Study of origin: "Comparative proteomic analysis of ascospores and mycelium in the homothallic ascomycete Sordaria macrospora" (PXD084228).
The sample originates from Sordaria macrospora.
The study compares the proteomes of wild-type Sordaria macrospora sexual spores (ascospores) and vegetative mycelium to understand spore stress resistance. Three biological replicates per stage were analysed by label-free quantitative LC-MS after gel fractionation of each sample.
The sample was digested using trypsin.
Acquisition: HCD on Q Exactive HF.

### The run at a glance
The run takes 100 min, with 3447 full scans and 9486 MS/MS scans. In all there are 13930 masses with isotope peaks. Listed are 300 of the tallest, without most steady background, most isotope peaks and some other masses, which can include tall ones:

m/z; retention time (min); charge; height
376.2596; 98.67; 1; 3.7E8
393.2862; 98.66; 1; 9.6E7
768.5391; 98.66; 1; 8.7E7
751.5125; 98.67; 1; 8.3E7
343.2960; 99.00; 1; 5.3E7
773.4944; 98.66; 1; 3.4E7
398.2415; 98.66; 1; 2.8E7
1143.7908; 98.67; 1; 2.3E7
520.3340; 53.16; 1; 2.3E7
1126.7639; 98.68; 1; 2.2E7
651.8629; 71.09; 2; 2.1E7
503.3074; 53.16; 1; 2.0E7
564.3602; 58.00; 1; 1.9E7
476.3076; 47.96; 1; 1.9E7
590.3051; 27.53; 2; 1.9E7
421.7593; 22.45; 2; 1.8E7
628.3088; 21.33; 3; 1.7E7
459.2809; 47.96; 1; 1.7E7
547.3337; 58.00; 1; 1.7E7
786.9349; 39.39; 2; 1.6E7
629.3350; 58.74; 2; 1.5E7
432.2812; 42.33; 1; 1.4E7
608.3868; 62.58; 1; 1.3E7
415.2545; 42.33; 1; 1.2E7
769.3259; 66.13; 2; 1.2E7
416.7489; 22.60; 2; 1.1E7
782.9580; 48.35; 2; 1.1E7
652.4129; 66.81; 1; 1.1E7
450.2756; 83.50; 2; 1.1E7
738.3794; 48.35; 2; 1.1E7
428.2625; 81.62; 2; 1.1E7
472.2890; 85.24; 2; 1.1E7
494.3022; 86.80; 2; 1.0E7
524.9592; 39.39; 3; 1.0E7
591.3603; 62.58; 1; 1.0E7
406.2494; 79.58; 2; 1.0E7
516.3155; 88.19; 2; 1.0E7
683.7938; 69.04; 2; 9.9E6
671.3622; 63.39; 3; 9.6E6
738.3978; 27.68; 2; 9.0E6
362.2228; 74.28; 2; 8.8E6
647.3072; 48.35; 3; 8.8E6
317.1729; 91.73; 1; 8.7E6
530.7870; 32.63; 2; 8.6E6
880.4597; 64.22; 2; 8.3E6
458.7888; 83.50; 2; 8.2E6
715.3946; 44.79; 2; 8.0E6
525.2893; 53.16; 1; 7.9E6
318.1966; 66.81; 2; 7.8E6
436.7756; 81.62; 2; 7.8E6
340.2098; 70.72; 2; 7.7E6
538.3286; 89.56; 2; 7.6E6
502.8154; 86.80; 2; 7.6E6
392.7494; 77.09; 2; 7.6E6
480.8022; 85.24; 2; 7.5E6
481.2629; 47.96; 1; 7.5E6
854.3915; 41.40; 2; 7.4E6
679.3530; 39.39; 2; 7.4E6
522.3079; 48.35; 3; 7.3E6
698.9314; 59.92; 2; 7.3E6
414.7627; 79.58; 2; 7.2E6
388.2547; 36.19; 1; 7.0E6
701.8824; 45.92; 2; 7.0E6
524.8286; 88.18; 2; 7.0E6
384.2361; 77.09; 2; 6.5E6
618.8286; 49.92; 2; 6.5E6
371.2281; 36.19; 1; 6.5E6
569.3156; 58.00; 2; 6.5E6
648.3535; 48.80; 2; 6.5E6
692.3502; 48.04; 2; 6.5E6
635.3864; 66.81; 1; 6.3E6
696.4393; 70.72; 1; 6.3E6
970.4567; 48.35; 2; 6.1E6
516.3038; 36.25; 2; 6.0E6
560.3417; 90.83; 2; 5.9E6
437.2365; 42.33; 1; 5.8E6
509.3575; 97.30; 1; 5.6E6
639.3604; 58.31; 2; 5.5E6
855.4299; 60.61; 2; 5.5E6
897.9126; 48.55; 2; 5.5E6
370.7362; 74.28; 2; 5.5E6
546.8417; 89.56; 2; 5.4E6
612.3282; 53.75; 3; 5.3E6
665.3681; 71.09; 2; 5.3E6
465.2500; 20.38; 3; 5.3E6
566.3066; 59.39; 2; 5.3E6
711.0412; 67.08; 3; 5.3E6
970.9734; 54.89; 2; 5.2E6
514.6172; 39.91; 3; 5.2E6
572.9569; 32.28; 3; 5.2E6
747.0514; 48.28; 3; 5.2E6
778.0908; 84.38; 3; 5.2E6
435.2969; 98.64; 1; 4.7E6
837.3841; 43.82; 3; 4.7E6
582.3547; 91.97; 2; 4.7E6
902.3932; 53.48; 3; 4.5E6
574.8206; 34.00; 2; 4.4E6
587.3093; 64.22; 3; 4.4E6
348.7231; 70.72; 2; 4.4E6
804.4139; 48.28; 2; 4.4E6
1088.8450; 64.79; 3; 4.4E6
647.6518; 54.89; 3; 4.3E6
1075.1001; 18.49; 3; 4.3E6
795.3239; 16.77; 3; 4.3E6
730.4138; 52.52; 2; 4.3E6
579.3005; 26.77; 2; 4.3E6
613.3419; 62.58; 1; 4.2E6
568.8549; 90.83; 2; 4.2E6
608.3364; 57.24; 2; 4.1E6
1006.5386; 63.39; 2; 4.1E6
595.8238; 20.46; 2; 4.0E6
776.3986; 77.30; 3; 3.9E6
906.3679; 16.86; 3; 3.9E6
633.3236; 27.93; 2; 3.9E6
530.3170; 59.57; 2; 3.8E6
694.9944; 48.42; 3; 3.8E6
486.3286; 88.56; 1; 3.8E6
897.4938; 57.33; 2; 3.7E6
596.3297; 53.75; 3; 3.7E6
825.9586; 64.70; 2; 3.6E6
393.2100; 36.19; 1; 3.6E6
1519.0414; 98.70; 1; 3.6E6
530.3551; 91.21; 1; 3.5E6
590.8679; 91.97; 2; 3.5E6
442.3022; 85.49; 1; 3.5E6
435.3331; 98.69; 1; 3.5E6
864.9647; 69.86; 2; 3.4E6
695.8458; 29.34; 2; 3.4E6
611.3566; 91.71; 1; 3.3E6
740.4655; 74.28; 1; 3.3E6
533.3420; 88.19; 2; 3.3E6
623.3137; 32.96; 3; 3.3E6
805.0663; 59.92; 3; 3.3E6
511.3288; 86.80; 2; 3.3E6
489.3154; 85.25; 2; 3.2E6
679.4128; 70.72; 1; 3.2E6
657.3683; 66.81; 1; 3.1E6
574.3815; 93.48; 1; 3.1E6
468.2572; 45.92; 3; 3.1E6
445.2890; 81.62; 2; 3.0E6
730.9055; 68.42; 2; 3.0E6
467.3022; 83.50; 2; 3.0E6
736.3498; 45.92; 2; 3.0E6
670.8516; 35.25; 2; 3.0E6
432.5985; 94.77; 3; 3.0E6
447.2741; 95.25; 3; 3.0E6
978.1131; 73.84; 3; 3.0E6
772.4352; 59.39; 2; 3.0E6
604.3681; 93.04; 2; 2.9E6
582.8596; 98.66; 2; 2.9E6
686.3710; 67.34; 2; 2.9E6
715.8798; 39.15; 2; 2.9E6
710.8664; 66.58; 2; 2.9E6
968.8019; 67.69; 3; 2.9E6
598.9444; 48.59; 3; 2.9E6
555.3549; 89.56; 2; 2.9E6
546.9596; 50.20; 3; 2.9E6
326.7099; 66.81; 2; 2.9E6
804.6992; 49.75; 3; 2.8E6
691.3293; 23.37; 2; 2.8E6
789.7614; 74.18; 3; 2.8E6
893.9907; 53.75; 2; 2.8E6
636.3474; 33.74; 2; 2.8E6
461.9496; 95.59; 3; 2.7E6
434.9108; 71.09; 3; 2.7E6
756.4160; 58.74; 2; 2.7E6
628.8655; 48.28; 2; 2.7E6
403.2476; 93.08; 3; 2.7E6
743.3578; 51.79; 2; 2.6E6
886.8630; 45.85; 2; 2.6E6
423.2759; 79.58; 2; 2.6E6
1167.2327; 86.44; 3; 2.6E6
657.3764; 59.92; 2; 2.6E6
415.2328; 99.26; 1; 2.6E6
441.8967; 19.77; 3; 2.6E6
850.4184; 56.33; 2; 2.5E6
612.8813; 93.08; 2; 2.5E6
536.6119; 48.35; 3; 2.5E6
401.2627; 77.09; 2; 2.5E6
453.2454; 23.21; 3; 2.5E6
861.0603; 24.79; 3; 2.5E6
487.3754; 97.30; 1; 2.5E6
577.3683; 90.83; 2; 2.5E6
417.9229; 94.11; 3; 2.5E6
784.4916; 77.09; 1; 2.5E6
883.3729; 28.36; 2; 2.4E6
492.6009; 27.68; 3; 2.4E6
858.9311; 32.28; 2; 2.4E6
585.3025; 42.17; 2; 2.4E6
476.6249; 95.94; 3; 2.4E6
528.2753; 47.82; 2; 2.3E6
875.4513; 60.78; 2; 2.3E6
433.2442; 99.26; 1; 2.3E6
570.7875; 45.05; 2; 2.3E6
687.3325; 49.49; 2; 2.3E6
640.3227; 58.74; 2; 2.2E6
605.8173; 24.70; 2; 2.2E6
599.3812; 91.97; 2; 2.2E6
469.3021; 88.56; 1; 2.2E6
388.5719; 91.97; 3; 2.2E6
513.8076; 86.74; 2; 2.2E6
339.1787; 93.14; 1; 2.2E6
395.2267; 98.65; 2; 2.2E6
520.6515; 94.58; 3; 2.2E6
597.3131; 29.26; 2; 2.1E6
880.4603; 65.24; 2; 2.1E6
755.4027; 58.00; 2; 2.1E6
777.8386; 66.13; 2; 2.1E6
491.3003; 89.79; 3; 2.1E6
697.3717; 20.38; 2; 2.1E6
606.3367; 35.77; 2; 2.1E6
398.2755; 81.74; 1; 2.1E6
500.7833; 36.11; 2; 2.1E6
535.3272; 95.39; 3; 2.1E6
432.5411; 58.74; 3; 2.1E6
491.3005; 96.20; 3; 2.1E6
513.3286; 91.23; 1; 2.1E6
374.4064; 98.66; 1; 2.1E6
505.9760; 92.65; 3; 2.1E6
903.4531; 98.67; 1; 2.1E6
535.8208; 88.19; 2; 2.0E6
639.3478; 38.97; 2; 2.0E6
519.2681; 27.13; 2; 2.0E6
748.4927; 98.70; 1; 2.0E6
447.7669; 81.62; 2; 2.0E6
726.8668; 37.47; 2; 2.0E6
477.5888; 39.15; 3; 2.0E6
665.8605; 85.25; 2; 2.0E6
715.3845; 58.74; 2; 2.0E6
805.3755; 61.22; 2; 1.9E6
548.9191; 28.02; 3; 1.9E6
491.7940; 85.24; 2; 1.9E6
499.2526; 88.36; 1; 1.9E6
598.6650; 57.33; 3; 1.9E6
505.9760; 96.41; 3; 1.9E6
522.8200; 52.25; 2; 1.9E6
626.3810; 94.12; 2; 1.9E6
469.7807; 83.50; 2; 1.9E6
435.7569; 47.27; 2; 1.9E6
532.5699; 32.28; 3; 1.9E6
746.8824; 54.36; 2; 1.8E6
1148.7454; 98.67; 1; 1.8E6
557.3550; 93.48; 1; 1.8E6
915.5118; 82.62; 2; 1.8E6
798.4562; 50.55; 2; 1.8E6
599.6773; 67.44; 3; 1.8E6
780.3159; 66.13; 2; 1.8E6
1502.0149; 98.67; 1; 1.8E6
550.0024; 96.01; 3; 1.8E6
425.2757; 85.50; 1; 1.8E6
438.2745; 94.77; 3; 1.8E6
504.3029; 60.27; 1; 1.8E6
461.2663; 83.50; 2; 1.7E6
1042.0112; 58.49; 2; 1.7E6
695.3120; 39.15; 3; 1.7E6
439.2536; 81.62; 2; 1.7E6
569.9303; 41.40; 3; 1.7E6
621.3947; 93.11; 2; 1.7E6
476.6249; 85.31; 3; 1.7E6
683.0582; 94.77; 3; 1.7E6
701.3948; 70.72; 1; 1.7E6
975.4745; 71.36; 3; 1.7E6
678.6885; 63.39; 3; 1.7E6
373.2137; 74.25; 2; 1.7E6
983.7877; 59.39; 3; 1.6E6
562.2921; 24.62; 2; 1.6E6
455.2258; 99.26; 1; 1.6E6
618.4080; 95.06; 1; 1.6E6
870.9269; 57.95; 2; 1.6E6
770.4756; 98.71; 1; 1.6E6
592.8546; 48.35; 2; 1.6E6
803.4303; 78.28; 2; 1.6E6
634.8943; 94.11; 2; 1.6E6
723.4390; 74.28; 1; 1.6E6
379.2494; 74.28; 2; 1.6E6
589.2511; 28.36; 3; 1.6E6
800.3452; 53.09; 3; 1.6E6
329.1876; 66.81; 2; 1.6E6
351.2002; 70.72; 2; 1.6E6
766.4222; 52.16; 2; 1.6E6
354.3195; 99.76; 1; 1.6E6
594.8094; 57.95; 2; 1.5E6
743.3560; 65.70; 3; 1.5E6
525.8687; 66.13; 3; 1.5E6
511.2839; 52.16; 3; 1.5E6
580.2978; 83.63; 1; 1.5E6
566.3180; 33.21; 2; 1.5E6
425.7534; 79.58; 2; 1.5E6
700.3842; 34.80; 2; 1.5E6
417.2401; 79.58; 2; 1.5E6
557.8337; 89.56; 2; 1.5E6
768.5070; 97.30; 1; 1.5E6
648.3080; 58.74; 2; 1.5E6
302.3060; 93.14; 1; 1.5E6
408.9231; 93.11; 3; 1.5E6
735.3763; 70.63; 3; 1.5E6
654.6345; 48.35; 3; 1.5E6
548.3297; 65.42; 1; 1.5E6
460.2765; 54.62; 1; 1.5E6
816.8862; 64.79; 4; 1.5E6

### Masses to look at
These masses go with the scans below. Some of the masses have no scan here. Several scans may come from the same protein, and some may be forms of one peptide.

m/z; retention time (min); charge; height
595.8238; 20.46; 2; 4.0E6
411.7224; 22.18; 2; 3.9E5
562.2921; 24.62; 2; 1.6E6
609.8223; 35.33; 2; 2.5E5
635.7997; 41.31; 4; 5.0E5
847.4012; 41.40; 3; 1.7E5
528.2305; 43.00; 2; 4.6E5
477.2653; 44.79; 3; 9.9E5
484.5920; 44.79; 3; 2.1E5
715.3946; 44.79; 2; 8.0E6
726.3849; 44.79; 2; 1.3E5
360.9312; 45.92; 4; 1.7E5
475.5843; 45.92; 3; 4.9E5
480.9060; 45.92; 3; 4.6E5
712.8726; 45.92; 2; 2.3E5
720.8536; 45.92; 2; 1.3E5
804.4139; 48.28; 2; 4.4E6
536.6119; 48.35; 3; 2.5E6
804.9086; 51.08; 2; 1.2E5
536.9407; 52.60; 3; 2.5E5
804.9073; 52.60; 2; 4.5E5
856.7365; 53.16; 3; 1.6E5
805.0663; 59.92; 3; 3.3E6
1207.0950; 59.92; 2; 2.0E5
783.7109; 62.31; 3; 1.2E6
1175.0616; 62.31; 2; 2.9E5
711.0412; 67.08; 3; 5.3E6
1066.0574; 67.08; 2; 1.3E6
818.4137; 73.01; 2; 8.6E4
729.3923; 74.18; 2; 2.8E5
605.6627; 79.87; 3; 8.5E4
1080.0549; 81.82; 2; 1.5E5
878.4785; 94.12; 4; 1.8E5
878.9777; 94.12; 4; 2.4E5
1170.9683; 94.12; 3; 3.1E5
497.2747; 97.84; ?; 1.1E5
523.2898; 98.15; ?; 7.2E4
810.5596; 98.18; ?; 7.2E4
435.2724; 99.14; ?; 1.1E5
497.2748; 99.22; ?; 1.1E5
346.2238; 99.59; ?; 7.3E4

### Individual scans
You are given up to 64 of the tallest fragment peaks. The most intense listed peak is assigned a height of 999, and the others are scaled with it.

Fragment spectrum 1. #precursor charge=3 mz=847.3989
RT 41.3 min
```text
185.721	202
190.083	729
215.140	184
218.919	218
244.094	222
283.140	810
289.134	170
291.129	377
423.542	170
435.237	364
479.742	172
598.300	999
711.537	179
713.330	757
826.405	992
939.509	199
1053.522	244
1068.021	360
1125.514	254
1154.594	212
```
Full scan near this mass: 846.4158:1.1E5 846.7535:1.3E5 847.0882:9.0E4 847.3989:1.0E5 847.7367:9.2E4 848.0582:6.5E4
Hits:
#1 ATAGDTHLGGQDFDTNLLDYC(cam)KK | fairly high
From: non-chaperonin molecular chaperone ATPase (SMACR_04972, A0A8S8ZGD3)
Fragment annotation: 244.09 [QD internal], 283.14 [b4-H2O], 289.13 [C(cam)K internal], 435.24 [y3], 598.30 [y4], 713.33 [y5], 826.41 [y6], 939.51 [y7], 1053.52 [y8], 1154.59 [y9]

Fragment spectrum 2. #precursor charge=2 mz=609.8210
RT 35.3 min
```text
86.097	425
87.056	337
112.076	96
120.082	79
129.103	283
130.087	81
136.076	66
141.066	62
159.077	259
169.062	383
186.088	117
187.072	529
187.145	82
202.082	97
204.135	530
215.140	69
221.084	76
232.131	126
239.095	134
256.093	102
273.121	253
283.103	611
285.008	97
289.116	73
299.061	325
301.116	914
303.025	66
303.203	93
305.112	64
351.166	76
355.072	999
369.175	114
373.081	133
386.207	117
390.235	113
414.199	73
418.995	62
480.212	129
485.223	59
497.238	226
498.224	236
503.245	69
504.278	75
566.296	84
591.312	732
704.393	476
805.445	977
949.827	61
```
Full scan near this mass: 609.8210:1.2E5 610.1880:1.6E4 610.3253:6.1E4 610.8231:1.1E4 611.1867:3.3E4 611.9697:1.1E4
Hits:
#1 (fo)-SANITISNSVGK | medium
#2 S(fo)ANITISNSVGK | very low
From: non-chaperonin molecular chaperone ATPase (SMACR_04972, A0A8S8ZGD3)
Fragment annotation (first sequence): 86.10 [imm L/I], 87.06 [imm N], 129.10 [y1-H2O], 130.09 [y1-NH3], 159.08 [a2], 169.06 [b2-H2O], 186.09 [AN internal], 187.07 [b2], 187.15 [IT-CO internal], 202.08 [SN internal], 204.14 [y2], 215.14 [IT internal], 273.12 [a3], 283.10 [b3-H2O], 289.12 [SNS internal], 301.12 [b3], 303.20 [y3], 386.21 [a4], 390.24 [y4], 414.20 [b4], 497.24 [b5-H2O], 498.22 [b5-NH3], 504.28 [y5], 591.31 [y6], 704.39 [y7], 805.45 [y8]

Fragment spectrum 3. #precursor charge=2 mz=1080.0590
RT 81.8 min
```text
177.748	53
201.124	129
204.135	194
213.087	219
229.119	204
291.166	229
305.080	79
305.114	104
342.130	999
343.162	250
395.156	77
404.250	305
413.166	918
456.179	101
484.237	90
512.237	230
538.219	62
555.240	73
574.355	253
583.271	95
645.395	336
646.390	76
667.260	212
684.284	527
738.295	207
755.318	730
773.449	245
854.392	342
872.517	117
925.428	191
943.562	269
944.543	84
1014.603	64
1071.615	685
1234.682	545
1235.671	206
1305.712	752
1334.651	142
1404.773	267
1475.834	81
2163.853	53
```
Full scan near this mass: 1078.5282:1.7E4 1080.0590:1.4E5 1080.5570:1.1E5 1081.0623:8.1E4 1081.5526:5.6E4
Hits:
#1 (fo)-SINPDEAVAYGAAVQAGILSGK | medium
#2 S(fo)INPDEAVAYGAAVQAGILSGK | very low
From: non-chaperonin molecular chaperone ATPase (SMACR_04972, A0A8S8ZGD3)
Fragment annotation (first sequence): 201.12 [a2], 204.14 [y2], 213.09 [PD internal], 229.12 [b2], 291.17 [y3], 342.13 [PDE internal], 343.16 [b3], 404.25 [y4], 413.17 [PDEA internal], 512.24 [PDEAV internal], 538.22 [b5-NH3], 555.24 [b5], 574.36 [y6], 583.27 [PDEAVA internal], 645.40 [y7], 667.26 [b6-NH3], 684.28 [b6], 738.30 [b7-NH3], 755.32 [b7], 773.45 [y8], 854.39 [b8], 872.52 [y9], 925.43 [b9], 943.56 [y10], 1014.60 [y11], 1071.62 [y12], 1234.68 [y13], 1305.71 [y14], 1404.77 [y15], 1475.83 [y16]

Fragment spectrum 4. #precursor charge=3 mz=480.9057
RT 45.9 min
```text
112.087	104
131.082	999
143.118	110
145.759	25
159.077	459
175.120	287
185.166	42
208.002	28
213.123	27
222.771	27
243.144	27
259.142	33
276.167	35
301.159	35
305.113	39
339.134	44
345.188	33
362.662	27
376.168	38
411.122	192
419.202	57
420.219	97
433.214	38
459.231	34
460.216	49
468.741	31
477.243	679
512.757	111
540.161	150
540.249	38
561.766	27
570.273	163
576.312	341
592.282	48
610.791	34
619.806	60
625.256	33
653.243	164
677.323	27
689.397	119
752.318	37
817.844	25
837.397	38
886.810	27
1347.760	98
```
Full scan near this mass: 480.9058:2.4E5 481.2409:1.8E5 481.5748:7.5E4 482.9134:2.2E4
Hits:
#1 SAVDEIVLVGGSTR, carrying a calcium ion in place of two protons (+37.947 Da) at an undetermined site | fairly high
From: non-chaperonin molecular chaperone ATPase (SMACR_04972, A0A8S8ZGD3)
Fragment annotation: 112.09 [imm R-NH3], 131.08 [a2], 159.08 [b2], 175.12 [y1], 259.14 [y2-NH3], 276.17 [y2], 345.19 [y3-H2O], 411.12 [b4], 420.22 [y4], 459.23 [y5-H2O], 460.22 [y5-NH3], 477.24 [y5], 540.16 [b5], 576.31 [y6], 592.28 [y11^2], 625.26 [a6], 653.24 [b6], 689.40 [y7], 752.32 [b7]

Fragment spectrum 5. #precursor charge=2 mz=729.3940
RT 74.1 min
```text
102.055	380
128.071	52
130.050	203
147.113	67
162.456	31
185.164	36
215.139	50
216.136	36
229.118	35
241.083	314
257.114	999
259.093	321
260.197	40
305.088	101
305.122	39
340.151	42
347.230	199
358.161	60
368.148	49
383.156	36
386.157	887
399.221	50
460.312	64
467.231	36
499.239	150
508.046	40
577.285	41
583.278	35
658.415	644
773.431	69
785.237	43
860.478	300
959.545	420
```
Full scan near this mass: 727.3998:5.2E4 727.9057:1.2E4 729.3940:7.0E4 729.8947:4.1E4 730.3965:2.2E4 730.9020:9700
Hits:
#1 (fo)-VEEIVSDPTLSLK | fairly high
From: non-chaperonin molecular chaperone ATPase (SMACR_04972, A0A8S8ZGD3)
Fragment annotation: 102.06 [imm E], 128.07 [b1], 147.11 [y1], 215.14 [TL internal], 229.12 [a2], 241.08 [EE-H2O internal], 257.11 [b2], 259.09 [EE internal], 260.20 [y2], 347.23 [y3], 358.16 [a3], 368.15 [b3-H2O], 386.16 [b3], 460.31 [y4], 499.24 [b4], 658.42 [y6], 773.43 [y7], 860.48 [y8], 959.55 [y9]

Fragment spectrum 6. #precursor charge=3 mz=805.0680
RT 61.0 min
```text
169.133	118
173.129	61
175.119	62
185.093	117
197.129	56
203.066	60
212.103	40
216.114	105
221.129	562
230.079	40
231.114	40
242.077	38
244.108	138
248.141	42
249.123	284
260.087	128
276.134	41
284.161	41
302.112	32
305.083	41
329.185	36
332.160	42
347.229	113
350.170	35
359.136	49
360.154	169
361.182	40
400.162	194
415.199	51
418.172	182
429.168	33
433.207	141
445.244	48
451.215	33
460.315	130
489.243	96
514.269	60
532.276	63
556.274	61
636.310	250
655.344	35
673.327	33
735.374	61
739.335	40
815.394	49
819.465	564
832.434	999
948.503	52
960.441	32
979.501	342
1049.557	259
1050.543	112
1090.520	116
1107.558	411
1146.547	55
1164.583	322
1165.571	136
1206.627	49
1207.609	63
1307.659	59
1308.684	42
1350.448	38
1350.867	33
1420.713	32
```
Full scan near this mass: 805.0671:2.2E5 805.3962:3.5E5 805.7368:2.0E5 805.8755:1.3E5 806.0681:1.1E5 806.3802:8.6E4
Hits:
#1 TFTTVADNQQTVQFPVFQGER | high
From: non-chaperonin molecular chaperone ATPase (SMACR_04972, A0A8S8ZGD3)
Fragment annotation: 169.13 [PV-CO internal], 175.12 [y1], 197.13 [PV internal], 221.13 [a2], 230.08 [DN internal], 231.11 [b2-H2O], 248.14 [QF-CO internal], 249.12 [b2], 276.13 [QF internal], 332.16 [b3-H2O], 350.17 [b3], 361.18 [y3], 433.21 [b4-H2O], 451.22 [b4], 489.24 [y4], 532.28 [b5-H2O], 636.31 [y5], 735.37 [y6], 815.39 [y7-NH3], 832.43 [y7], 960.44 [b9-H2O], 979.50 [y8], 1090.52 [y9-NH3], 1107.56 [y9], 1206.63 [y10], 1307.66 [y11]
Probably co-isolated: SDGWDTEPFDLTVK/2 at m/z 805.38, with 203.07 [b2], 260.09 [b3], 347.23 [y3], 460.32 [y4], 819.47 [y7], 948.50 [y8], 1049.56 [y9], 1164.58 [y10]

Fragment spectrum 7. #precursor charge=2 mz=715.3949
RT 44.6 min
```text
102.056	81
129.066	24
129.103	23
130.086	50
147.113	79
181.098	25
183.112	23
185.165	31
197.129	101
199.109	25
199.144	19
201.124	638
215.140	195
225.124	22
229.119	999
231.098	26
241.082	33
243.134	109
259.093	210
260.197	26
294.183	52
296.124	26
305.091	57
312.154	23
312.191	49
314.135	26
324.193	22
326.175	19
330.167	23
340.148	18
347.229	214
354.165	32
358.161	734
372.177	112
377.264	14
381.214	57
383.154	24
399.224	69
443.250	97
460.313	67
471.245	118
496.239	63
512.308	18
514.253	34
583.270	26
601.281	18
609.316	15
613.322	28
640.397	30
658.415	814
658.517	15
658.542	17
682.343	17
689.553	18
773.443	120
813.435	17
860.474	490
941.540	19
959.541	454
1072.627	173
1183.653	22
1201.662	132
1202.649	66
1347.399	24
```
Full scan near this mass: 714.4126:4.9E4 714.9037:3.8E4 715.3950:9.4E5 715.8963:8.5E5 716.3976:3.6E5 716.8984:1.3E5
Compared with scan 5, this peptide measures about 28.00 Da lighter. Shared peaks include scan 5's y1, y2, y3, y4, y6, y7, y8 and y9. Moved by the same mass: scan 5's b2 to 229.12, b3 to 358.16, b4 to 471.25.
Hits:
#1 VEEIVSDPTLSLK | high
From: non-chaperonin molecular chaperone ATPase (SMACR_04972, A0A8S8ZGD3)
Fragment annotation: 102.06 [imm E], 129.10 [y1-H2O], 130.09 [y1-NH3], 147.11 [y1], 181.10 [PT-H2O internal], 197.13 [TL-H2O internal], 199.11 [PT internal], 201.12 [a2], 215.14 [TL internal], 225.12 [EI-H2O internal], 229.12 [b2], 231.10 [EE-CO internal], 241.08 [EE-H2O internal], 243.13 [EI internal], 259.09 [EE internal], 260.20 [y2], 294.18 [PTL-H2O internal], 296.12 [DPT-H2O internal], 312.19 [PTL internal], 314.14 [DPT internal], 330.17 [a3], 340.15 [b3-H2O], 347.23 [y3], 354.17 [EEI-H2O internal], 358.16 [b3], 372.18 [EEI internal], 399.22 [PTLS internal], 443.25 [a4], 460.31 [y4], 471.25 [b4], 512.31 [PTLSL internal], 640.40 [y6-H2O], 658.42 [y6], 773.44 [y7], 860.47 [y8], 941.54 [y9-H2O], 959.54 [y9], 1072.63 [y10], 1183.65 [y11-H2O], 1201.66 [y11]

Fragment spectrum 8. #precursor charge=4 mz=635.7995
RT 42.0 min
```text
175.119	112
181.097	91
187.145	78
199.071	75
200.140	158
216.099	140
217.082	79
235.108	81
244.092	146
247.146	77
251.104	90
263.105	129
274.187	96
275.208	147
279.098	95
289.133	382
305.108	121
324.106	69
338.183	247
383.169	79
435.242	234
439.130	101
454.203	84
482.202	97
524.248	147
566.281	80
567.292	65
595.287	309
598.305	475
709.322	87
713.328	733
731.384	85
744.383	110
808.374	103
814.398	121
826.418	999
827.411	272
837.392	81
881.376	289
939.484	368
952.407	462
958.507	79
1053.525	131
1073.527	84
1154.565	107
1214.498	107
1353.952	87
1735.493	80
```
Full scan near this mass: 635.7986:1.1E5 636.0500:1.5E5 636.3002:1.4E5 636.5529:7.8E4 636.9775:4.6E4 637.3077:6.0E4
Same neutral mass as scan 1, at another charge. The peaks in common include that scan's y3, y4, y5, y6 and y8.
Hits:
#1 ATAGDTHLGGQDFDTNLLDYC(cam)KK | fairly high
From: non-chaperonin molecular chaperone ATPase (SMACR_04972, A0A8S8ZGD3)
Fragment annotation: 244.09 [AGD internal], 275.21 [y2], 435.24 [y3], 439.13 [DYC(cam) internal], 598.31 [y4], 713.33 [y5], 826.42 [y6], 939.48 [y7], 1053.53 [y8], 1154.57 [y9]

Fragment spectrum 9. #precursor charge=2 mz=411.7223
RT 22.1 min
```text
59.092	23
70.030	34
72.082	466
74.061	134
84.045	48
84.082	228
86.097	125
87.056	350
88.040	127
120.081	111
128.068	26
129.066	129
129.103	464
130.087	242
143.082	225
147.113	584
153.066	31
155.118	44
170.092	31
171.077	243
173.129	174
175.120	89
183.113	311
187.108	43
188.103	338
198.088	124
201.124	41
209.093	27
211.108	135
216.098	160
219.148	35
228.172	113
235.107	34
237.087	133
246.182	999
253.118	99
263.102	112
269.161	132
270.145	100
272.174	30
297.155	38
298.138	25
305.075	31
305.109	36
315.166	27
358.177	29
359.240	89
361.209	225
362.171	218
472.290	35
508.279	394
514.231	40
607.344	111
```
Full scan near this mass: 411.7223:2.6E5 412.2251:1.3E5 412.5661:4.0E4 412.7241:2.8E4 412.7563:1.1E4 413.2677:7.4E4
Hits:
#1 NTVFDVK | high
From: non-chaperonin molecular chaperone ATPase (SMACR_04972, A0A8S8ZGD3)
Fragment annotation: 72.08 [imm V], 74.06 [imm T], 84.08 [imm K-NH3], 87.06 [a1], 88.04 [imm D], 120.08 [imm F], 129.10 [y1-H2O], 130.09 [y1-NH3], 147.11 [y1], 173.13 [TV-CO internal], 183.11 [TV-H2O internal], 188.10 [a2], 198.09 [b2-H2O], 201.12 [TV internal], 216.10 [b2], 228.17 [y2-H2O], 235.11 [FD-CO internal], 246.18 [y2], 263.10 [FD internal], 297.16 [b3-H2O], 298.14 [b3-NH3], 315.17 [b3], 361.21 [y3], 362.17 [VFD internal], 508.28 [y4], 607.34 [y5]

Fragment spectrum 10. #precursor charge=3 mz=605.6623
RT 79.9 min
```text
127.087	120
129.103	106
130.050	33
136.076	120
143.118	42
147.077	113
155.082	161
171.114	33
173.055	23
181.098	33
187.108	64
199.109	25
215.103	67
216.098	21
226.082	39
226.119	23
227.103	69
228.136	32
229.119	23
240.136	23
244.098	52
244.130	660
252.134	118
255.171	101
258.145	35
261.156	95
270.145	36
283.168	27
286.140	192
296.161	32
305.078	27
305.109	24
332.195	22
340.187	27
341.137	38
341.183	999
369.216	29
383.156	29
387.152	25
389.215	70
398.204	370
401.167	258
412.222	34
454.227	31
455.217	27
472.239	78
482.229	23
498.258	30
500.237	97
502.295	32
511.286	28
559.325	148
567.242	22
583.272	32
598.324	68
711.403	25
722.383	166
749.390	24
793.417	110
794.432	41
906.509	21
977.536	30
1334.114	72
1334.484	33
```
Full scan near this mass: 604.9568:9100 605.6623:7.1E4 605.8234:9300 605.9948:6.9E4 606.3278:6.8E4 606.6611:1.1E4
Hits:
#1 (fo)-IINEPTAAAIAYGLGANK | fairly high
From: non-chaperonin molecular chaperone ATPase (SMACR_04972, A0A8S8ZGD3)
Fragment annotation: 129.10 [y1-H2O], 136.08 [imm Y], 228.14 [GLG internal], 244.13 [y2-NH3], 252.13 [PTA-H2O internal], 255.17 [b2], 261.16 [y2], 270.15 [PTA internal], 332.20 [y3], 341.18 [PTAA internal], 369.22 [b3], 389.22 [y4], 412.22 [PTAAA internal], 498.26 [b4], 502.30 [y5], 559.33 [y6], 722.38 [y7], 749.39 [b7-H2O], 793.42 [y8], 906.51 [y9], 977.54 [y10]

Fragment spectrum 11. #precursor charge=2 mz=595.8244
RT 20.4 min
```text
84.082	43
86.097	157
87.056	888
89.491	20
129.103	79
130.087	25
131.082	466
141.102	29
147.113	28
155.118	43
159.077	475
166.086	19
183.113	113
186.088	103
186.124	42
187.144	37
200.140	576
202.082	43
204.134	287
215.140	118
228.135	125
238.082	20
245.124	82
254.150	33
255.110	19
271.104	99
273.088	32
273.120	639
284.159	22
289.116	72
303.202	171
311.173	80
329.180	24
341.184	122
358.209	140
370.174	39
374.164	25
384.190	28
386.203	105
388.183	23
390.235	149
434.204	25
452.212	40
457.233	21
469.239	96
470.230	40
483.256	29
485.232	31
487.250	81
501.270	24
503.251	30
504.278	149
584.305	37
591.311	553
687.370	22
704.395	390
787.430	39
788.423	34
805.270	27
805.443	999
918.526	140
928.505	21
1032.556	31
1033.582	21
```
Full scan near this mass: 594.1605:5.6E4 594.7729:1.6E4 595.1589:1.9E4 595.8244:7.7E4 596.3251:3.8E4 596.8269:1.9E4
Hits:
#1 SANITISNSVGK | high
From: non-chaperonin molecular chaperone ATPase (SMACR_04972, A0A8S8ZGD3)
Fragment annotation: 84.08 [imm K-NH3], 86.10 [imm L/I], 87.06 [imm N], 129.10 [y1-H2O], 130.09 [y1-NH3], 131.08 [a2], 147.11 [y1], 159.08 [b2], 186.09 [AN internal], 186.12 [y2-H2O], 187.14 [IT-CO internal], 200.14 [NI-CO internal], 202.08 [SN internal], 204.13 [y2], 215.14 [IT internal], 228.14 [NI internal], 245.12 [a3], 255.11 [b3-H2O], 271.10 [SNS-H2O internal], 273.12 [b3], 289.12 [SNS internal], 303.20 [y3], 311.17 [NIT-H2O internal], 329.18 [NIT internal], 358.21 [a4], 386.20 [b4], 388.18 [SNSV internal], 390.24 [y4], 469.24 [b5-H2O], 470.23 [b5-NH3], 487.25 [b5], 504.28 [y5], 591.31 [y6], 687.37 [b7], 704.40 [y7], 787.43 [y8-H2O], 788.42 [y8-NH3], 805.44 [y8], 918.53 [y9]

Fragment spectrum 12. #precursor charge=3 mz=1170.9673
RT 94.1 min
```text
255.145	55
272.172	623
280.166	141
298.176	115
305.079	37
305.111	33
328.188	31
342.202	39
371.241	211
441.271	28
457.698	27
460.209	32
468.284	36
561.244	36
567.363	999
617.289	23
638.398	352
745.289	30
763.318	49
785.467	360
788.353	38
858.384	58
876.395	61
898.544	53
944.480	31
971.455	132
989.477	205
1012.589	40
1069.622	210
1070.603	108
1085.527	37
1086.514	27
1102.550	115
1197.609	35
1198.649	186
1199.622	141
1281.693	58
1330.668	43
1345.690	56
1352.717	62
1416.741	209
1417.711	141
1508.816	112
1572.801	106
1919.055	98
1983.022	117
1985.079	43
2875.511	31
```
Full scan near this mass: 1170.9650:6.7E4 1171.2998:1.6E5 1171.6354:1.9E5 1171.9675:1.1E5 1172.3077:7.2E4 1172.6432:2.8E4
Hits:
#1 ATSAETSDLLLLDVVPLSLGVAM(ox)EGNIFAPVVPR | high
From: non-chaperonin molecular chaperone ATPase (SMACR_04972, A0A8S8ZGD3)
Fragment annotation: 255.15 [y2-NH3], 272.17 [y2], 280.17 [PLS-H2O internal], 298.18 [PLS internal], 328.19 [LDV internal], 342.20 [DLL internal], 371.24 [y3], 441.27 [y8-NH3^2], 460.21 [b5], 468.28 [PLSLG internal], 561.24 [b6], 567.36 [y5], 638.40 [y6], 745.29 [b8-H2O], 763.32 [b8], 785.47 [y7], 858.38 [b9-H2O], 876.40 [b9], 898.54 [y8], 971.46 [b10-H2O], 989.48 [b10], 1012.59 [y9], 1069.62 [y10], 1102.55 [b11], 1198.65 [y11], 1281.69 [y12-CH4SO], 1330.67 [b13], 1345.69 [y12], 1416.74 [y13], 1508.82 [y15-CH4SO], 1572.80 [y15]

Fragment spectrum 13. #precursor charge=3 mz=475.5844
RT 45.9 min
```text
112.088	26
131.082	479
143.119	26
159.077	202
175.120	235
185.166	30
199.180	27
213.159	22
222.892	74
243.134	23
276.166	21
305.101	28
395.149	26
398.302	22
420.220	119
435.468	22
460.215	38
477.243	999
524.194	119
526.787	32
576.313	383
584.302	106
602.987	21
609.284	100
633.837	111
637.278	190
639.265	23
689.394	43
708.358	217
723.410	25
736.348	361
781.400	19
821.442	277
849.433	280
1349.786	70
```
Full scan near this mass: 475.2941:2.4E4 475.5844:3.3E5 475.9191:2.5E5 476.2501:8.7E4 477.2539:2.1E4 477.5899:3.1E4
Relative to scan 4, the neutral mass is about 15.96 Da lighter. Recurring here: scan 4's b2, y1, y2, y4, y5, y6 and y7. Shifted by that mass, divided by the ion's charge: scan 4's b5 to 524.19, b6 to 637.28, b7 to 736.35, y11^2 to 584.30.
Hits:
#1 SAVDEIVLVGGSTR with a sodium ion in place of a proton (+21.982 Da) (unlocalised) | fairly high
From: non-chaperonin molecular chaperone ATPase (SMACR_04972, A0A8S8ZGD3)
Fragment annotation: 112.09 [imm R-NH3], 131.08 [a2], 159.08 [b2], 175.12 [y1], 185.17 [IV-CO internal], 213.16 [IV internal], 276.17 [y2], 420.22 [y4], 460.22 [y5-NH3], 477.24 [y5], 524.19 [b5], 526.79 [y10^2], 576.31 [y6], 584.30 [y11^2], 609.28 [a6], 633.84 [y12^2], 637.28 [b6], 689.39 [y7], 708.36 [a7], 736.35 [b7], 821.44 [a8], 849.43 [b8]

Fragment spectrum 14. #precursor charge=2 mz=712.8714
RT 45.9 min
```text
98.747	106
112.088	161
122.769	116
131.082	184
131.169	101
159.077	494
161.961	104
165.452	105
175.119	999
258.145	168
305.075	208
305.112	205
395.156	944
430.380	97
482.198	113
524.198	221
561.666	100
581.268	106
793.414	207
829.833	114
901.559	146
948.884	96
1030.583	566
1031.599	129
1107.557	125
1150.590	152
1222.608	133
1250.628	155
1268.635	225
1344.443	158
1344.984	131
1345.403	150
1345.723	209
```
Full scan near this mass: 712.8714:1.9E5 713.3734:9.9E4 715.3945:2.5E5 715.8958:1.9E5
Hits:
#1 SAVDEIVLVGGSTR with a sodium ion in place of a proton (+21.982 Da) (unlocalised) | very low
From: non-chaperonin molecular chaperone ATPase (SMACR_04972, A0A8S8ZGD3), if the peptide is right
Fragment annotation: 112.09 [imm R-NH3], 131.08 [a2], 159.08 [b2], 175.12 [y1], 258.15 [b3], 395.16 [b4], 524.20 [b5], 901.56 [y9], 1030.58 [y10], 1250.63 [b13]

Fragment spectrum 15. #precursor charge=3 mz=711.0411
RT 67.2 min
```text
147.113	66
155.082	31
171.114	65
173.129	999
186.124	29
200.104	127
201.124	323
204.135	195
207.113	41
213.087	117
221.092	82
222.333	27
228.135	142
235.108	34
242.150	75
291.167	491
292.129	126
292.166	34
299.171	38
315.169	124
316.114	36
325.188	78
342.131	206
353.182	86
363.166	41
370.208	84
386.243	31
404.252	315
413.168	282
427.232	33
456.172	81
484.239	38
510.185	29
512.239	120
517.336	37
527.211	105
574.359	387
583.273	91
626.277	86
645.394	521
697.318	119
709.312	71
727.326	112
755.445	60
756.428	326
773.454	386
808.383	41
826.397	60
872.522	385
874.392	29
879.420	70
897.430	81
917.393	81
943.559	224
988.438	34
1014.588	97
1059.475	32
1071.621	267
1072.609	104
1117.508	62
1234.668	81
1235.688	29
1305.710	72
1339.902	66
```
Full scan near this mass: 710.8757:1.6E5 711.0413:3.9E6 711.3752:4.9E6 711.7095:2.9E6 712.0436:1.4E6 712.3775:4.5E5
Hits:
#1 SINPDEAVAYGAAVQAGILSGK | high
From: non-chaperonin molecular chaperone ATPase (SMACR_04972, A0A8S8ZGD3)
Fragment annotation: 147.11 [y1], 171.11 [AV internal], 173.13 [a2], 186.12 [y2-H2O], 200.10 [QA internal], 201.12 [b2], 204.14 [y2], 207.11 [AY-CO internal], 213.09 [PD internal], 221.09 [YG internal], 228.14 [IN internal], 235.11 [AY internal], 242.15 [AVA internal], 291.17 [y3], 292.13 [AYG internal], 299.17 [AVQ internal], 315.17 [b3], 316.11 [DEA internal], 325.19 [INP internal], 342.13 [PDE internal], 363.17 [AYGA internal], 370.21 [AAVQ internal], 386.24 [y4-H2O], 404.25 [y4], 413.17 [PDEA internal], 456.17 [NPDE internal], 512.24 [PDEAV internal], 517.34 [y5], 574.36 [y6], 583.27 [PDEAVA internal], 645.39 [y7], 709.31 [b7-H2O], 727.33 [b7], 755.45 [y8-H2O], 756.43 [y8-NH3], 773.45 [y8], 808.38 [b8-H2O], 826.40 [b8], 872.52 [y9], 879.42 [b9-H2O], 897.43 [b9], 943.56 [y10], 1014.59 [y11], 1071.62 [y12], 1117.51 [b11], 1234.67 [y13], 1305.71 [y14]

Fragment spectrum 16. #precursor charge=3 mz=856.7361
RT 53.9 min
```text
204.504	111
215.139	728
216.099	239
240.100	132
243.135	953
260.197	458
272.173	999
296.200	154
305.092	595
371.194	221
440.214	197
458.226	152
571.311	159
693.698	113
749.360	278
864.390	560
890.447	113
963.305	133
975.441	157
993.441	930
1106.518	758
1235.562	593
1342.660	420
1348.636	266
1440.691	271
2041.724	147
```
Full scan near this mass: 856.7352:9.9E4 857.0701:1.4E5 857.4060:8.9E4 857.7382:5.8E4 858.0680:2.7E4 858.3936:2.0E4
Hits:
#1 IEQSLSEAM(ox)SQLEIEDSSAEDLK | high
From: non-chaperonin molecular chaperone ATPase (SMACR_04972, A0A8S8ZGD3)
Fragment annotation: 215.14 [a2], 216.10 [QS internal], 243.14 [b2], 260.20 [y2], 371.19 [b3], 440.21 [b4-H2O], 458.23 [b4], 571.31 [b5], 749.36 [y7], 864.39 [y8], 975.44 [y9-H2O], 993.44 [y9], 1106.52 [y10], 1235.56 [y11], 1348.64 [y12]

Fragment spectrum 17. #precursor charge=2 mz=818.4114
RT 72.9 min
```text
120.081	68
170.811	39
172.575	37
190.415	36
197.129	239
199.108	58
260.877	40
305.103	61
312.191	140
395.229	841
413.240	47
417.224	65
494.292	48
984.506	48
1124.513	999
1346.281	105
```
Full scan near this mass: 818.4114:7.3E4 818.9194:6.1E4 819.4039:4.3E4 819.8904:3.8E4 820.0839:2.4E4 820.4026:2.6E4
Hits:
#1 (fo)-AVITVPAYFNDNQR | low
From: non-chaperonin molecular chaperone ATPase (SMACR_04972, A0A8S8ZGD3), if the peptide is right
Fragment annotation: 120.08 [imm F], 197.13 [VP internal], 199.11 [b2], 312.19 [b3], 395.23 [b4-H2O], 413.24 [b4], 417.22 [y3], 494.29 [b5-H2O], 1124.51 [y9]

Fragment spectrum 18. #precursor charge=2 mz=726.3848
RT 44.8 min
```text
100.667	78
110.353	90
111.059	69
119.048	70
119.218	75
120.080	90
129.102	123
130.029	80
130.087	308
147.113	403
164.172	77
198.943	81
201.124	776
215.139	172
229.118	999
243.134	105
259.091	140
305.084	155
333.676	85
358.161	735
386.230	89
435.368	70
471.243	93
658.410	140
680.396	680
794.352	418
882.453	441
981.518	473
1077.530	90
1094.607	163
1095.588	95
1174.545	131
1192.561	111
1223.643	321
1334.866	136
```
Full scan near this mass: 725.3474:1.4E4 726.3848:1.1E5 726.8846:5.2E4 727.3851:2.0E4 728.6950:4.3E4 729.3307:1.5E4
Compared with scan 7, the neutral mass is about 21.98 Da heavier. Recurring here: that scan's b2, b3, b4, y1 and y6. Moved by the same mass: scan 7's y8 to 882.45, y9 to 981.52, y10 to 1094.61, y11 to 1223.64.
Hits:
#1 VEEIVSDPTLSLK and a sodium ion in place of a proton (+21.982 Da), position not fixed by the fragments | fairly high
From: non-chaperonin molecular chaperone ATPase (SMACR_04972, A0A8S8ZGD3)
Fragment annotation: 129.10 [y1-H2O], 130.09 [y1-NH3], 147.11 [y1], 201.12 [a2], 215.14 [TL internal], 229.12 [b2], 243.13 [EI internal], 259.09 [EE internal], 358.16 [b3], 471.24 [b4], 658.41 [y6], 794.35 [b7], 882.45 [y8], 981.52 [y9], 1094.61 [y10], 1174.55 [b11-H2O], 1192.56 [b11], 1223.64 [y11]

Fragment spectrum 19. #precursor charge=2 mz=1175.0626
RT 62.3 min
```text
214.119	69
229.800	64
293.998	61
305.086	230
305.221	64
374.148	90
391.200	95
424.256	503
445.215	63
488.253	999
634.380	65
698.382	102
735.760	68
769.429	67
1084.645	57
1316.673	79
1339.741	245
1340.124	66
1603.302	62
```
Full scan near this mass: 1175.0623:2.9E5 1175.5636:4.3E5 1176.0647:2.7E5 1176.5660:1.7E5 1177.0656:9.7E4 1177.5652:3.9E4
Hits:
#1 VNC(cam)EDNTSLGEFTLAPIPPM(ox)K | fairly high
From: non-chaperonin molecular chaperone ATPase (SMACR_04972, A0A8S8ZGD3)
Fragment annotation: 214.12 [b2], 374.15 [b3], 391.20 [y3], 424.26 [y4-CH4SO], 488.25 [y4], 698.38 [y6], 769.43 [y7], 1316.67 [y12]

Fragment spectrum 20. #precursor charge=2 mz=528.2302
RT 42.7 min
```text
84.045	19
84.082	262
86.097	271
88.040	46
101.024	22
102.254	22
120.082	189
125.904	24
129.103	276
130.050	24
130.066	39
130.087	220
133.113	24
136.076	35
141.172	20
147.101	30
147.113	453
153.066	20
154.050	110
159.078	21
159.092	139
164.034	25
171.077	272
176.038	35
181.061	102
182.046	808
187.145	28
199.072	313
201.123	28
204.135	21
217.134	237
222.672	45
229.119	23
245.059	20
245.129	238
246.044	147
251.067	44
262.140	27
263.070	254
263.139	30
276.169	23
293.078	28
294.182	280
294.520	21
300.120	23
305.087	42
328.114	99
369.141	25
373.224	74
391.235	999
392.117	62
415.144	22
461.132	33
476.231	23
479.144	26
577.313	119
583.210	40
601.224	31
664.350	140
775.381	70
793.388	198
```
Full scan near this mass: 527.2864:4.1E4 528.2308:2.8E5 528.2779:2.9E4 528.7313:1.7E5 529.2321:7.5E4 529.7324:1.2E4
Hits:
#1 DM(ox)ESWPFK | high
From: non-chaperonin molecular chaperone ATPase (SMACR_04972, A0A8S8ZGD3)
Fragment annotation: 84.05 [imm E-H2O], 84.08 [imm K-NH3], 88.04 [a1], 120.08 [imm F], 129.10 [y1-H2O], 130.09 [y1-NH3], 147.11 [y1], 159.09 [imm W], 199.07 [b2-CH4SO], 217.13 [PF-CO internal], 245.06 [b2-H2O], 245.13 [PF internal], 263.07 [b2], 276.17 [y2-H2O], 294.18 [y2], 328.11 [b3-CH4SO], 373.22 [y3-H2O], 391.24 [y3], 392.12 [b3], 415.14 [b4-CH4SO], 461.13 [b4-H2O], 479.14 [b4], 577.31 [y4], 601.22 [b5-CH4SO], 664.35 [y5], 775.38 [y6-H2O], 793.39 [y6]

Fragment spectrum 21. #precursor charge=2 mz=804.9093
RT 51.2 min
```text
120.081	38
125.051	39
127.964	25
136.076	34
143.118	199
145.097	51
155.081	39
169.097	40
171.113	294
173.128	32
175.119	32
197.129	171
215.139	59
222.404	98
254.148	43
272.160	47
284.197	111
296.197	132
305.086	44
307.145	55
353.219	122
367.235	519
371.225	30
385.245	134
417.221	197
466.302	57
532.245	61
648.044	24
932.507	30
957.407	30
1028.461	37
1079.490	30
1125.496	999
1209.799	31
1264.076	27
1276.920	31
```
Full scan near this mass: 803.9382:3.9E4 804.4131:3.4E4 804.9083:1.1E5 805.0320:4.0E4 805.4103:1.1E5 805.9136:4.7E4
Hits:
#1 AVITVPAYFN(deam)DNQR | fairly high
From: non-chaperonin molecular chaperone ATPase (SMACR_04972, A0A8S8ZGD3)
Fragment annotation: 120.08 [imm F], 136.08 [imm Y], 143.12 [a2], 169.10 [PA internal], 171.11 [b2], 175.12 [y1], 197.13 [VP internal], 215.14 [IT internal], 284.20 [b3], 367.24 [b4-H2O], 385.25 [b4], 417.22 [y3], 466.30 [b5-H2O], 532.25 [y4], 957.41 [y7], 1125.50 [y9]

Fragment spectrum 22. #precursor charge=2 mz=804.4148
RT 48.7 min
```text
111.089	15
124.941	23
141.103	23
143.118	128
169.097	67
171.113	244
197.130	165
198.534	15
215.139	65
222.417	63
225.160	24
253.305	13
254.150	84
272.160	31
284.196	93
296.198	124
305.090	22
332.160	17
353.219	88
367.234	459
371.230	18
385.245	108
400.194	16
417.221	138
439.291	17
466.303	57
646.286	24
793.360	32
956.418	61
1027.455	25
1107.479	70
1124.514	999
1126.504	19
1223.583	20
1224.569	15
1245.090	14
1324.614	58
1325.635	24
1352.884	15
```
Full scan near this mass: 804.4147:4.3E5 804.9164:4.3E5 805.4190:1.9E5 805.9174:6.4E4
Compared with scan 21, the neutral mass is about 0.99 Da lighter. Shared peaks include scan 21's b2, b3, b4 and y3. Shifted by that mass: that scan's y7 to 956.42, y9 to 1124.51.
Hits:
#1 AVITVPAYFNDNQR | high
From: non-chaperonin molecular chaperone ATPase (SMACR_04972, A0A8S8ZGD3)
Fragment annotation: 141.10 [PA-CO internal], 143.12 [a2], 169.10 [PA internal], 171.11 [b2], 197.13 [VP internal], 215.14 [IT internal], 284.20 [b3], 332.16 [PAY internal], 367.23 [b4-H2O], 385.25 [b4], 400.19 [y3-NH3], 417.22 [y3], 466.30 [b5-H2O], 646.29 [y5], 793.36 [y6], 956.42 [y7], 1027.46 [y8], 1107.48 [y9-NH3], 1124.51 [y9], 1223.58 [y10]

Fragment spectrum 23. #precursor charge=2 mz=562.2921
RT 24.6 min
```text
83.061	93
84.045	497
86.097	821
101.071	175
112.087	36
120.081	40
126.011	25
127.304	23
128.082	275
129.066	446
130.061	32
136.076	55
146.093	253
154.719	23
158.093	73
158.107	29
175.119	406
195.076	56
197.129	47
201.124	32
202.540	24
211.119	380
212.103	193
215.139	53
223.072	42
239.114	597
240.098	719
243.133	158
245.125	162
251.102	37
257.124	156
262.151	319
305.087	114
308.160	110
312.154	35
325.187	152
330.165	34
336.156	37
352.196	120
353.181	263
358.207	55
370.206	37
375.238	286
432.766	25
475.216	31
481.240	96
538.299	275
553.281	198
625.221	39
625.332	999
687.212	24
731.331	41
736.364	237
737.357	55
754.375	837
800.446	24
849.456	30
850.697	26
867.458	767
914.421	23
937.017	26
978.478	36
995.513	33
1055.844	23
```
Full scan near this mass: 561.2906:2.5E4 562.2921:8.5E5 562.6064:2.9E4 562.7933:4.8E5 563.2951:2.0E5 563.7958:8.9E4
Hits:
#1 QQLESYISR | high
From: non-chaperonin molecular chaperone ATPase (SMACR_04972, A0A8S8ZGD3)
Fragment annotation: 84.05 [imm E-H2O], 86.10 [imm L/I], 101.07 [a1], 112.09 [imm R-NH3], 136.08 [imm Y], 158.09 [y1-NH3], 175.12 [y1], 201.12 [IS internal], 215.14 [LE-CO internal], 239.11 [b2-H2O], 240.10 [b2-NH3], 243.13 [LE internal], 245.13 [y2-NH3], 251.10 [SY internal], 257.12 [b2], 262.15 [y2], 312.15 [LES-H2O internal], 330.17 [LES internal], 352.20 [b3-H2O], 353.18 [b3-NH3], 358.21 [y3-NH3], 370.21 [b3], 375.24 [y3], 481.24 [b4-H2O], 538.30 [y4], 553.28 [prec-H2O^2], 625.33 [y5], 731.33 [b6-H2O], 736.36 [y6-H2O], 754.38 [y6], 867.46 [y7], 995.51 [y8]

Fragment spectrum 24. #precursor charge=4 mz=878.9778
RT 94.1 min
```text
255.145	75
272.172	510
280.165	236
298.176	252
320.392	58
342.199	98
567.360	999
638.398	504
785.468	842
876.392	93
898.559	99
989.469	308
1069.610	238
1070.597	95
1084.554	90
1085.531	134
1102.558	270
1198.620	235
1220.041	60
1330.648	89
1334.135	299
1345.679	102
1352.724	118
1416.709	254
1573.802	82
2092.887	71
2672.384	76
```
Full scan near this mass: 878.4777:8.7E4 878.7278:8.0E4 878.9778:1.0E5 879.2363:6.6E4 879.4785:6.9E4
Hits:
#1 ATSAETSDLLLLDVVPLSLGVAM(ox)EGNIFAPVVPR with an M+2 precursor | fairly high
From: non-chaperonin molecular chaperone ATPase (SMACR_04972, A0A8S8ZGD3)
Fragment annotation: 255.15 [y2-NH3], 272.17 [y2], 280.17 [PLS-H2O internal], 298.18 [PLS internal], 342.20 [DLL internal], 567.36 [y5], 638.40 [y6], 785.47 [y7], 876.39 [b9], 898.56 [y8], 989.47 [b10], 1069.61 [y10], 1084.55 [b11-H2O], 1102.56 [b11], 1330.65 [b13], 1345.68 [y12], 1352.72 [y13-CH4SO], 1416.71 [y13]

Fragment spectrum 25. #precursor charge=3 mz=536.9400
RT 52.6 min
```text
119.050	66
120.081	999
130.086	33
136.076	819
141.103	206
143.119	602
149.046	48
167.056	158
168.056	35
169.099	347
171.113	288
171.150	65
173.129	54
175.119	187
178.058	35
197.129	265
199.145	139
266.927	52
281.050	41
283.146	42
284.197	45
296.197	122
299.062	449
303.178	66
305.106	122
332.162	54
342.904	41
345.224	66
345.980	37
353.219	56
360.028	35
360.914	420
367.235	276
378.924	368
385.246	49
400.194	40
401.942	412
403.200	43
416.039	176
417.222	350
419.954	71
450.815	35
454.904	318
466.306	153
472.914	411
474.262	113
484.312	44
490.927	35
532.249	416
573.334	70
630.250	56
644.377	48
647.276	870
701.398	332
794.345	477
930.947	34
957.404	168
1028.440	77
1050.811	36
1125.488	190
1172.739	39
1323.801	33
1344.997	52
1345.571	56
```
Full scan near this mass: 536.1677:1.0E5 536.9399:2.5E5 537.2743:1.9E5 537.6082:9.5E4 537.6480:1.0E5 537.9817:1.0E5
Same neutral mass as scan 21, at another charge. Recurring here: scan 21's b2, b3, b4, y1, y3, y4, y7 and y9.
Hits:
#1 AVITVPAYFN(deam)DNQR | high
From: non-chaperonin molecular chaperone ATPase (SMACR_04972, A0A8S8ZGD3)
Fragment annotation: 120.08 [imm F], 136.08 [imm Y], 141.10 [PA-CO internal], 143.12 [a2], 169.10 [PA internal], 171.11 [b2], 175.12 [y1], 197.13 [VP internal], 284.20 [b3], 303.18 [y2], 332.16 [PAY internal], 367.24 [b4-H2O], 385.25 [b4], 400.19 [y3-NH3], 417.22 [y3], 466.31 [b5-H2O], 484.31 [b5], 532.25 [y4], 630.25 [y5-NH3], 647.28 [y5], 794.35 [y6], 957.40 [y7], 1028.44 [y8], 1125.49 [y9]

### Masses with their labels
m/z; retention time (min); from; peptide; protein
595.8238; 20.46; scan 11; SANITISNSVGK; non-chaperonin molecular chaperone ATPase (A0A8S8ZGD3)
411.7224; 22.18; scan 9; NTVFDVK; non-chaperonin molecular chaperone ATPase (A0A8S8ZGD3)
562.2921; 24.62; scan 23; QQLESYISR; non-chaperonin molecular chaperone ATPase (A0A8S8ZGD3)
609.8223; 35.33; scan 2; (fo)-SANITISNSVGK (site uncertain); non-chaperonin molecular chaperone ATPase (A0A8S8ZGD3)
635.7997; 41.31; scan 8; ATAGDTHLGGQDFDTNLLDYC(cam)KK; non-chaperonin molecular chaperone ATPase (A0A8S8ZGD3)
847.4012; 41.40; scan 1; ATAGDTHLGGQDFDTNLLDYC(cam)KK; non-chaperonin molecular chaperone ATPase (A0A8S8ZGD3)
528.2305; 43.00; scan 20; DM(ox)ESWPFK; non-chaperonin molecular chaperone ATPase (A0A8S8ZGD3)
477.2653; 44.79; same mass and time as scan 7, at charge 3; VEEIVSDPTLSLK; non-chaperonin molecular chaperone ATPase (A0A8S8ZGD3)
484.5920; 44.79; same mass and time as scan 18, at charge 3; VEEIVSDPTLSLK with a sodium ion in place of a proton (+21.982 Da); the site is not settled; non-chaperonin molecular chaperone ATPase (A0A8S8ZGD3)
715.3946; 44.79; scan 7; VEEIVSDPTLSLK; non-chaperonin molecular chaperone ATPase (A0A8S8ZGD3)
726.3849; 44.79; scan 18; VEEIVSDPTLSLK, carrying a sodium ion in place of a proton (+21.982 Da) at an undetermined site; non-chaperonin molecular chaperone ATPase (A0A8S8ZGD3)
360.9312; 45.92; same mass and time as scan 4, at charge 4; SAVDEIVLVGGSTR with a calcium ion in place of two protons (+37.947 Da) (unlocalised); non-chaperonin molecular chaperone ATPase (A0A8S8ZGD3)
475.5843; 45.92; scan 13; SAVDEIVLVGGSTR with a sodium ion in place of a proton (+21.982 Da); the site is not settled; non-chaperonin molecular chaperone ATPase (A0A8S8ZGD3)
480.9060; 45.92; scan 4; SAVDEIVLVGGSTR, carrying a calcium ion in place of two protons (+37.947 Da) at an undetermined site; non-chaperonin molecular chaperone ATPase (A0A8S8ZGD3)
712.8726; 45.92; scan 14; SAVDEIVLVGGSTR and a sodium ion in place of a proton (+21.982 Da), position not fixed by the fragments (only a guess); non-chaperonin molecular chaperone ATPase (A0A8S8ZGD3), if the peptide is right
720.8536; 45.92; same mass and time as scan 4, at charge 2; SAVDEIVLVGGSTR with a calcium ion in place of two protons (+37.947 Da) (unlocalised); non-chaperonin molecular chaperone ATPase (A0A8S8ZGD3)
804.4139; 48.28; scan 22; AVITVPAYFNDNQR; non-chaperonin molecular chaperone ATPase (A0A8S8ZGD3)
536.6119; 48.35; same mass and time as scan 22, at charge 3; AVITVPAYFNDNQR; non-chaperonin molecular chaperone ATPase (A0A8S8ZGD3)
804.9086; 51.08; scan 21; AVITVPAYFN(deam)DNQR; non-chaperonin molecular chaperone ATPase (A0A8S8ZGD3)
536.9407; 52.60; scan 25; AVITVPAYFN(deam)DNQR; non-chaperonin molecular chaperone ATPase (A0A8S8ZGD3)
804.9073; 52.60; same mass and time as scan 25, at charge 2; AVITVPAYFN(deam)DNQR; non-chaperonin molecular chaperone ATPase (A0A8S8ZGD3)
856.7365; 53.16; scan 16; IEQSLSEAM(ox)SQLEIEDSSAEDLK; non-chaperonin molecular chaperone ATPase (A0A8S8ZGD3)
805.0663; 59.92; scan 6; TFTTVADNQQTVQFPVFQGER; non-chaperonin molecular chaperone ATPase (A0A8S8ZGD3)
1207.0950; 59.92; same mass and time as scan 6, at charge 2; TFTTVADNQQTVQFPVFQGER; non-chaperonin molecular chaperone ATPase (A0A8S8ZGD3)
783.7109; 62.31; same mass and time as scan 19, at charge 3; VNC(cam)EDNTSLGEFTLAPIPPM(ox)K; non-chaperonin molecular chaperone ATPase (A0A8S8ZGD3)
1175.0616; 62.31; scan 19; VNC(cam)EDNTSLGEFTLAPIPPM(ox)K; non-chaperonin molecular chaperone ATPase (A0A8S8ZGD3)
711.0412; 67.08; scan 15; SINPDEAVAYGAAVQAGILSGK; non-chaperonin molecular chaperone ATPase (A0A8S8ZGD3)
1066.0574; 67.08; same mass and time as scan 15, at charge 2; SINPDEAVAYGAAVQAGILSGK; non-chaperonin molecular chaperone ATPase (A0A8S8ZGD3)
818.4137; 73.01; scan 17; (fo)-AVITVPAYFNDNQR (only a guess); non-chaperonin molecular chaperone ATPase (A0A8S8ZGD3), if the peptide is right
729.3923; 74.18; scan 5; (fo)-VEEIVSDPTLSLK; non-chaperonin molecular chaperone ATPase (A0A8S8ZGD3)
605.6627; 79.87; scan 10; (fo)-IINEPTAAAIAYGLGANK; non-chaperonin molecular chaperone ATPase (A0A8S8ZGD3)
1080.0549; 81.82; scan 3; (fo)-SINPDEAVAYGAAVQAGILSGK (site uncertain); non-chaperonin molecular chaperone ATPase (A0A8S8ZGD3)
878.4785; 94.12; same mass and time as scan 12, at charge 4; ATSAETSDLLLLDVVPLSLGVAM(ox)EGNIFAPVVPR; non-chaperonin molecular chaperone ATPase (A0A8S8ZGD3)
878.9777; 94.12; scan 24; ATSAETSDLLLLDVVPLSLGVAM(ox)EGNIFAPVVPR with an M+2 precursor; non-chaperonin molecular chaperone ATPase (A0A8S8ZGD3)
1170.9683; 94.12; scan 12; ATSAETSDLLLLDVVPLSLGVAM(ox)EGNIFAPVVPR; non-chaperonin molecular chaperone ATPase (A0A8S8ZGD3)
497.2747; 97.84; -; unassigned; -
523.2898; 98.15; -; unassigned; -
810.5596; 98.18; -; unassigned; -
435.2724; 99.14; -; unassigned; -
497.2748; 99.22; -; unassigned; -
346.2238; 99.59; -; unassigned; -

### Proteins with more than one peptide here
- Scans 1, 2, 3, 4, 5, 6, 7, 8, 9, 10, 11, 12, 13, 15, 16, 18, 19, 20, 21, 22, 23, 24 and 25: 14 peptides of non-chaperonin molecular chaperone ATPase (SMACR_04972, A0A8S8ZGD3). These scans cover residues 135-141, 156-163, 213-226, 243-260, 293-315, 418-431, 451-506, 517-558, 588-599, 630-651 and 660-682 of its 699 residues. Scans 14 and 17 may belong here too.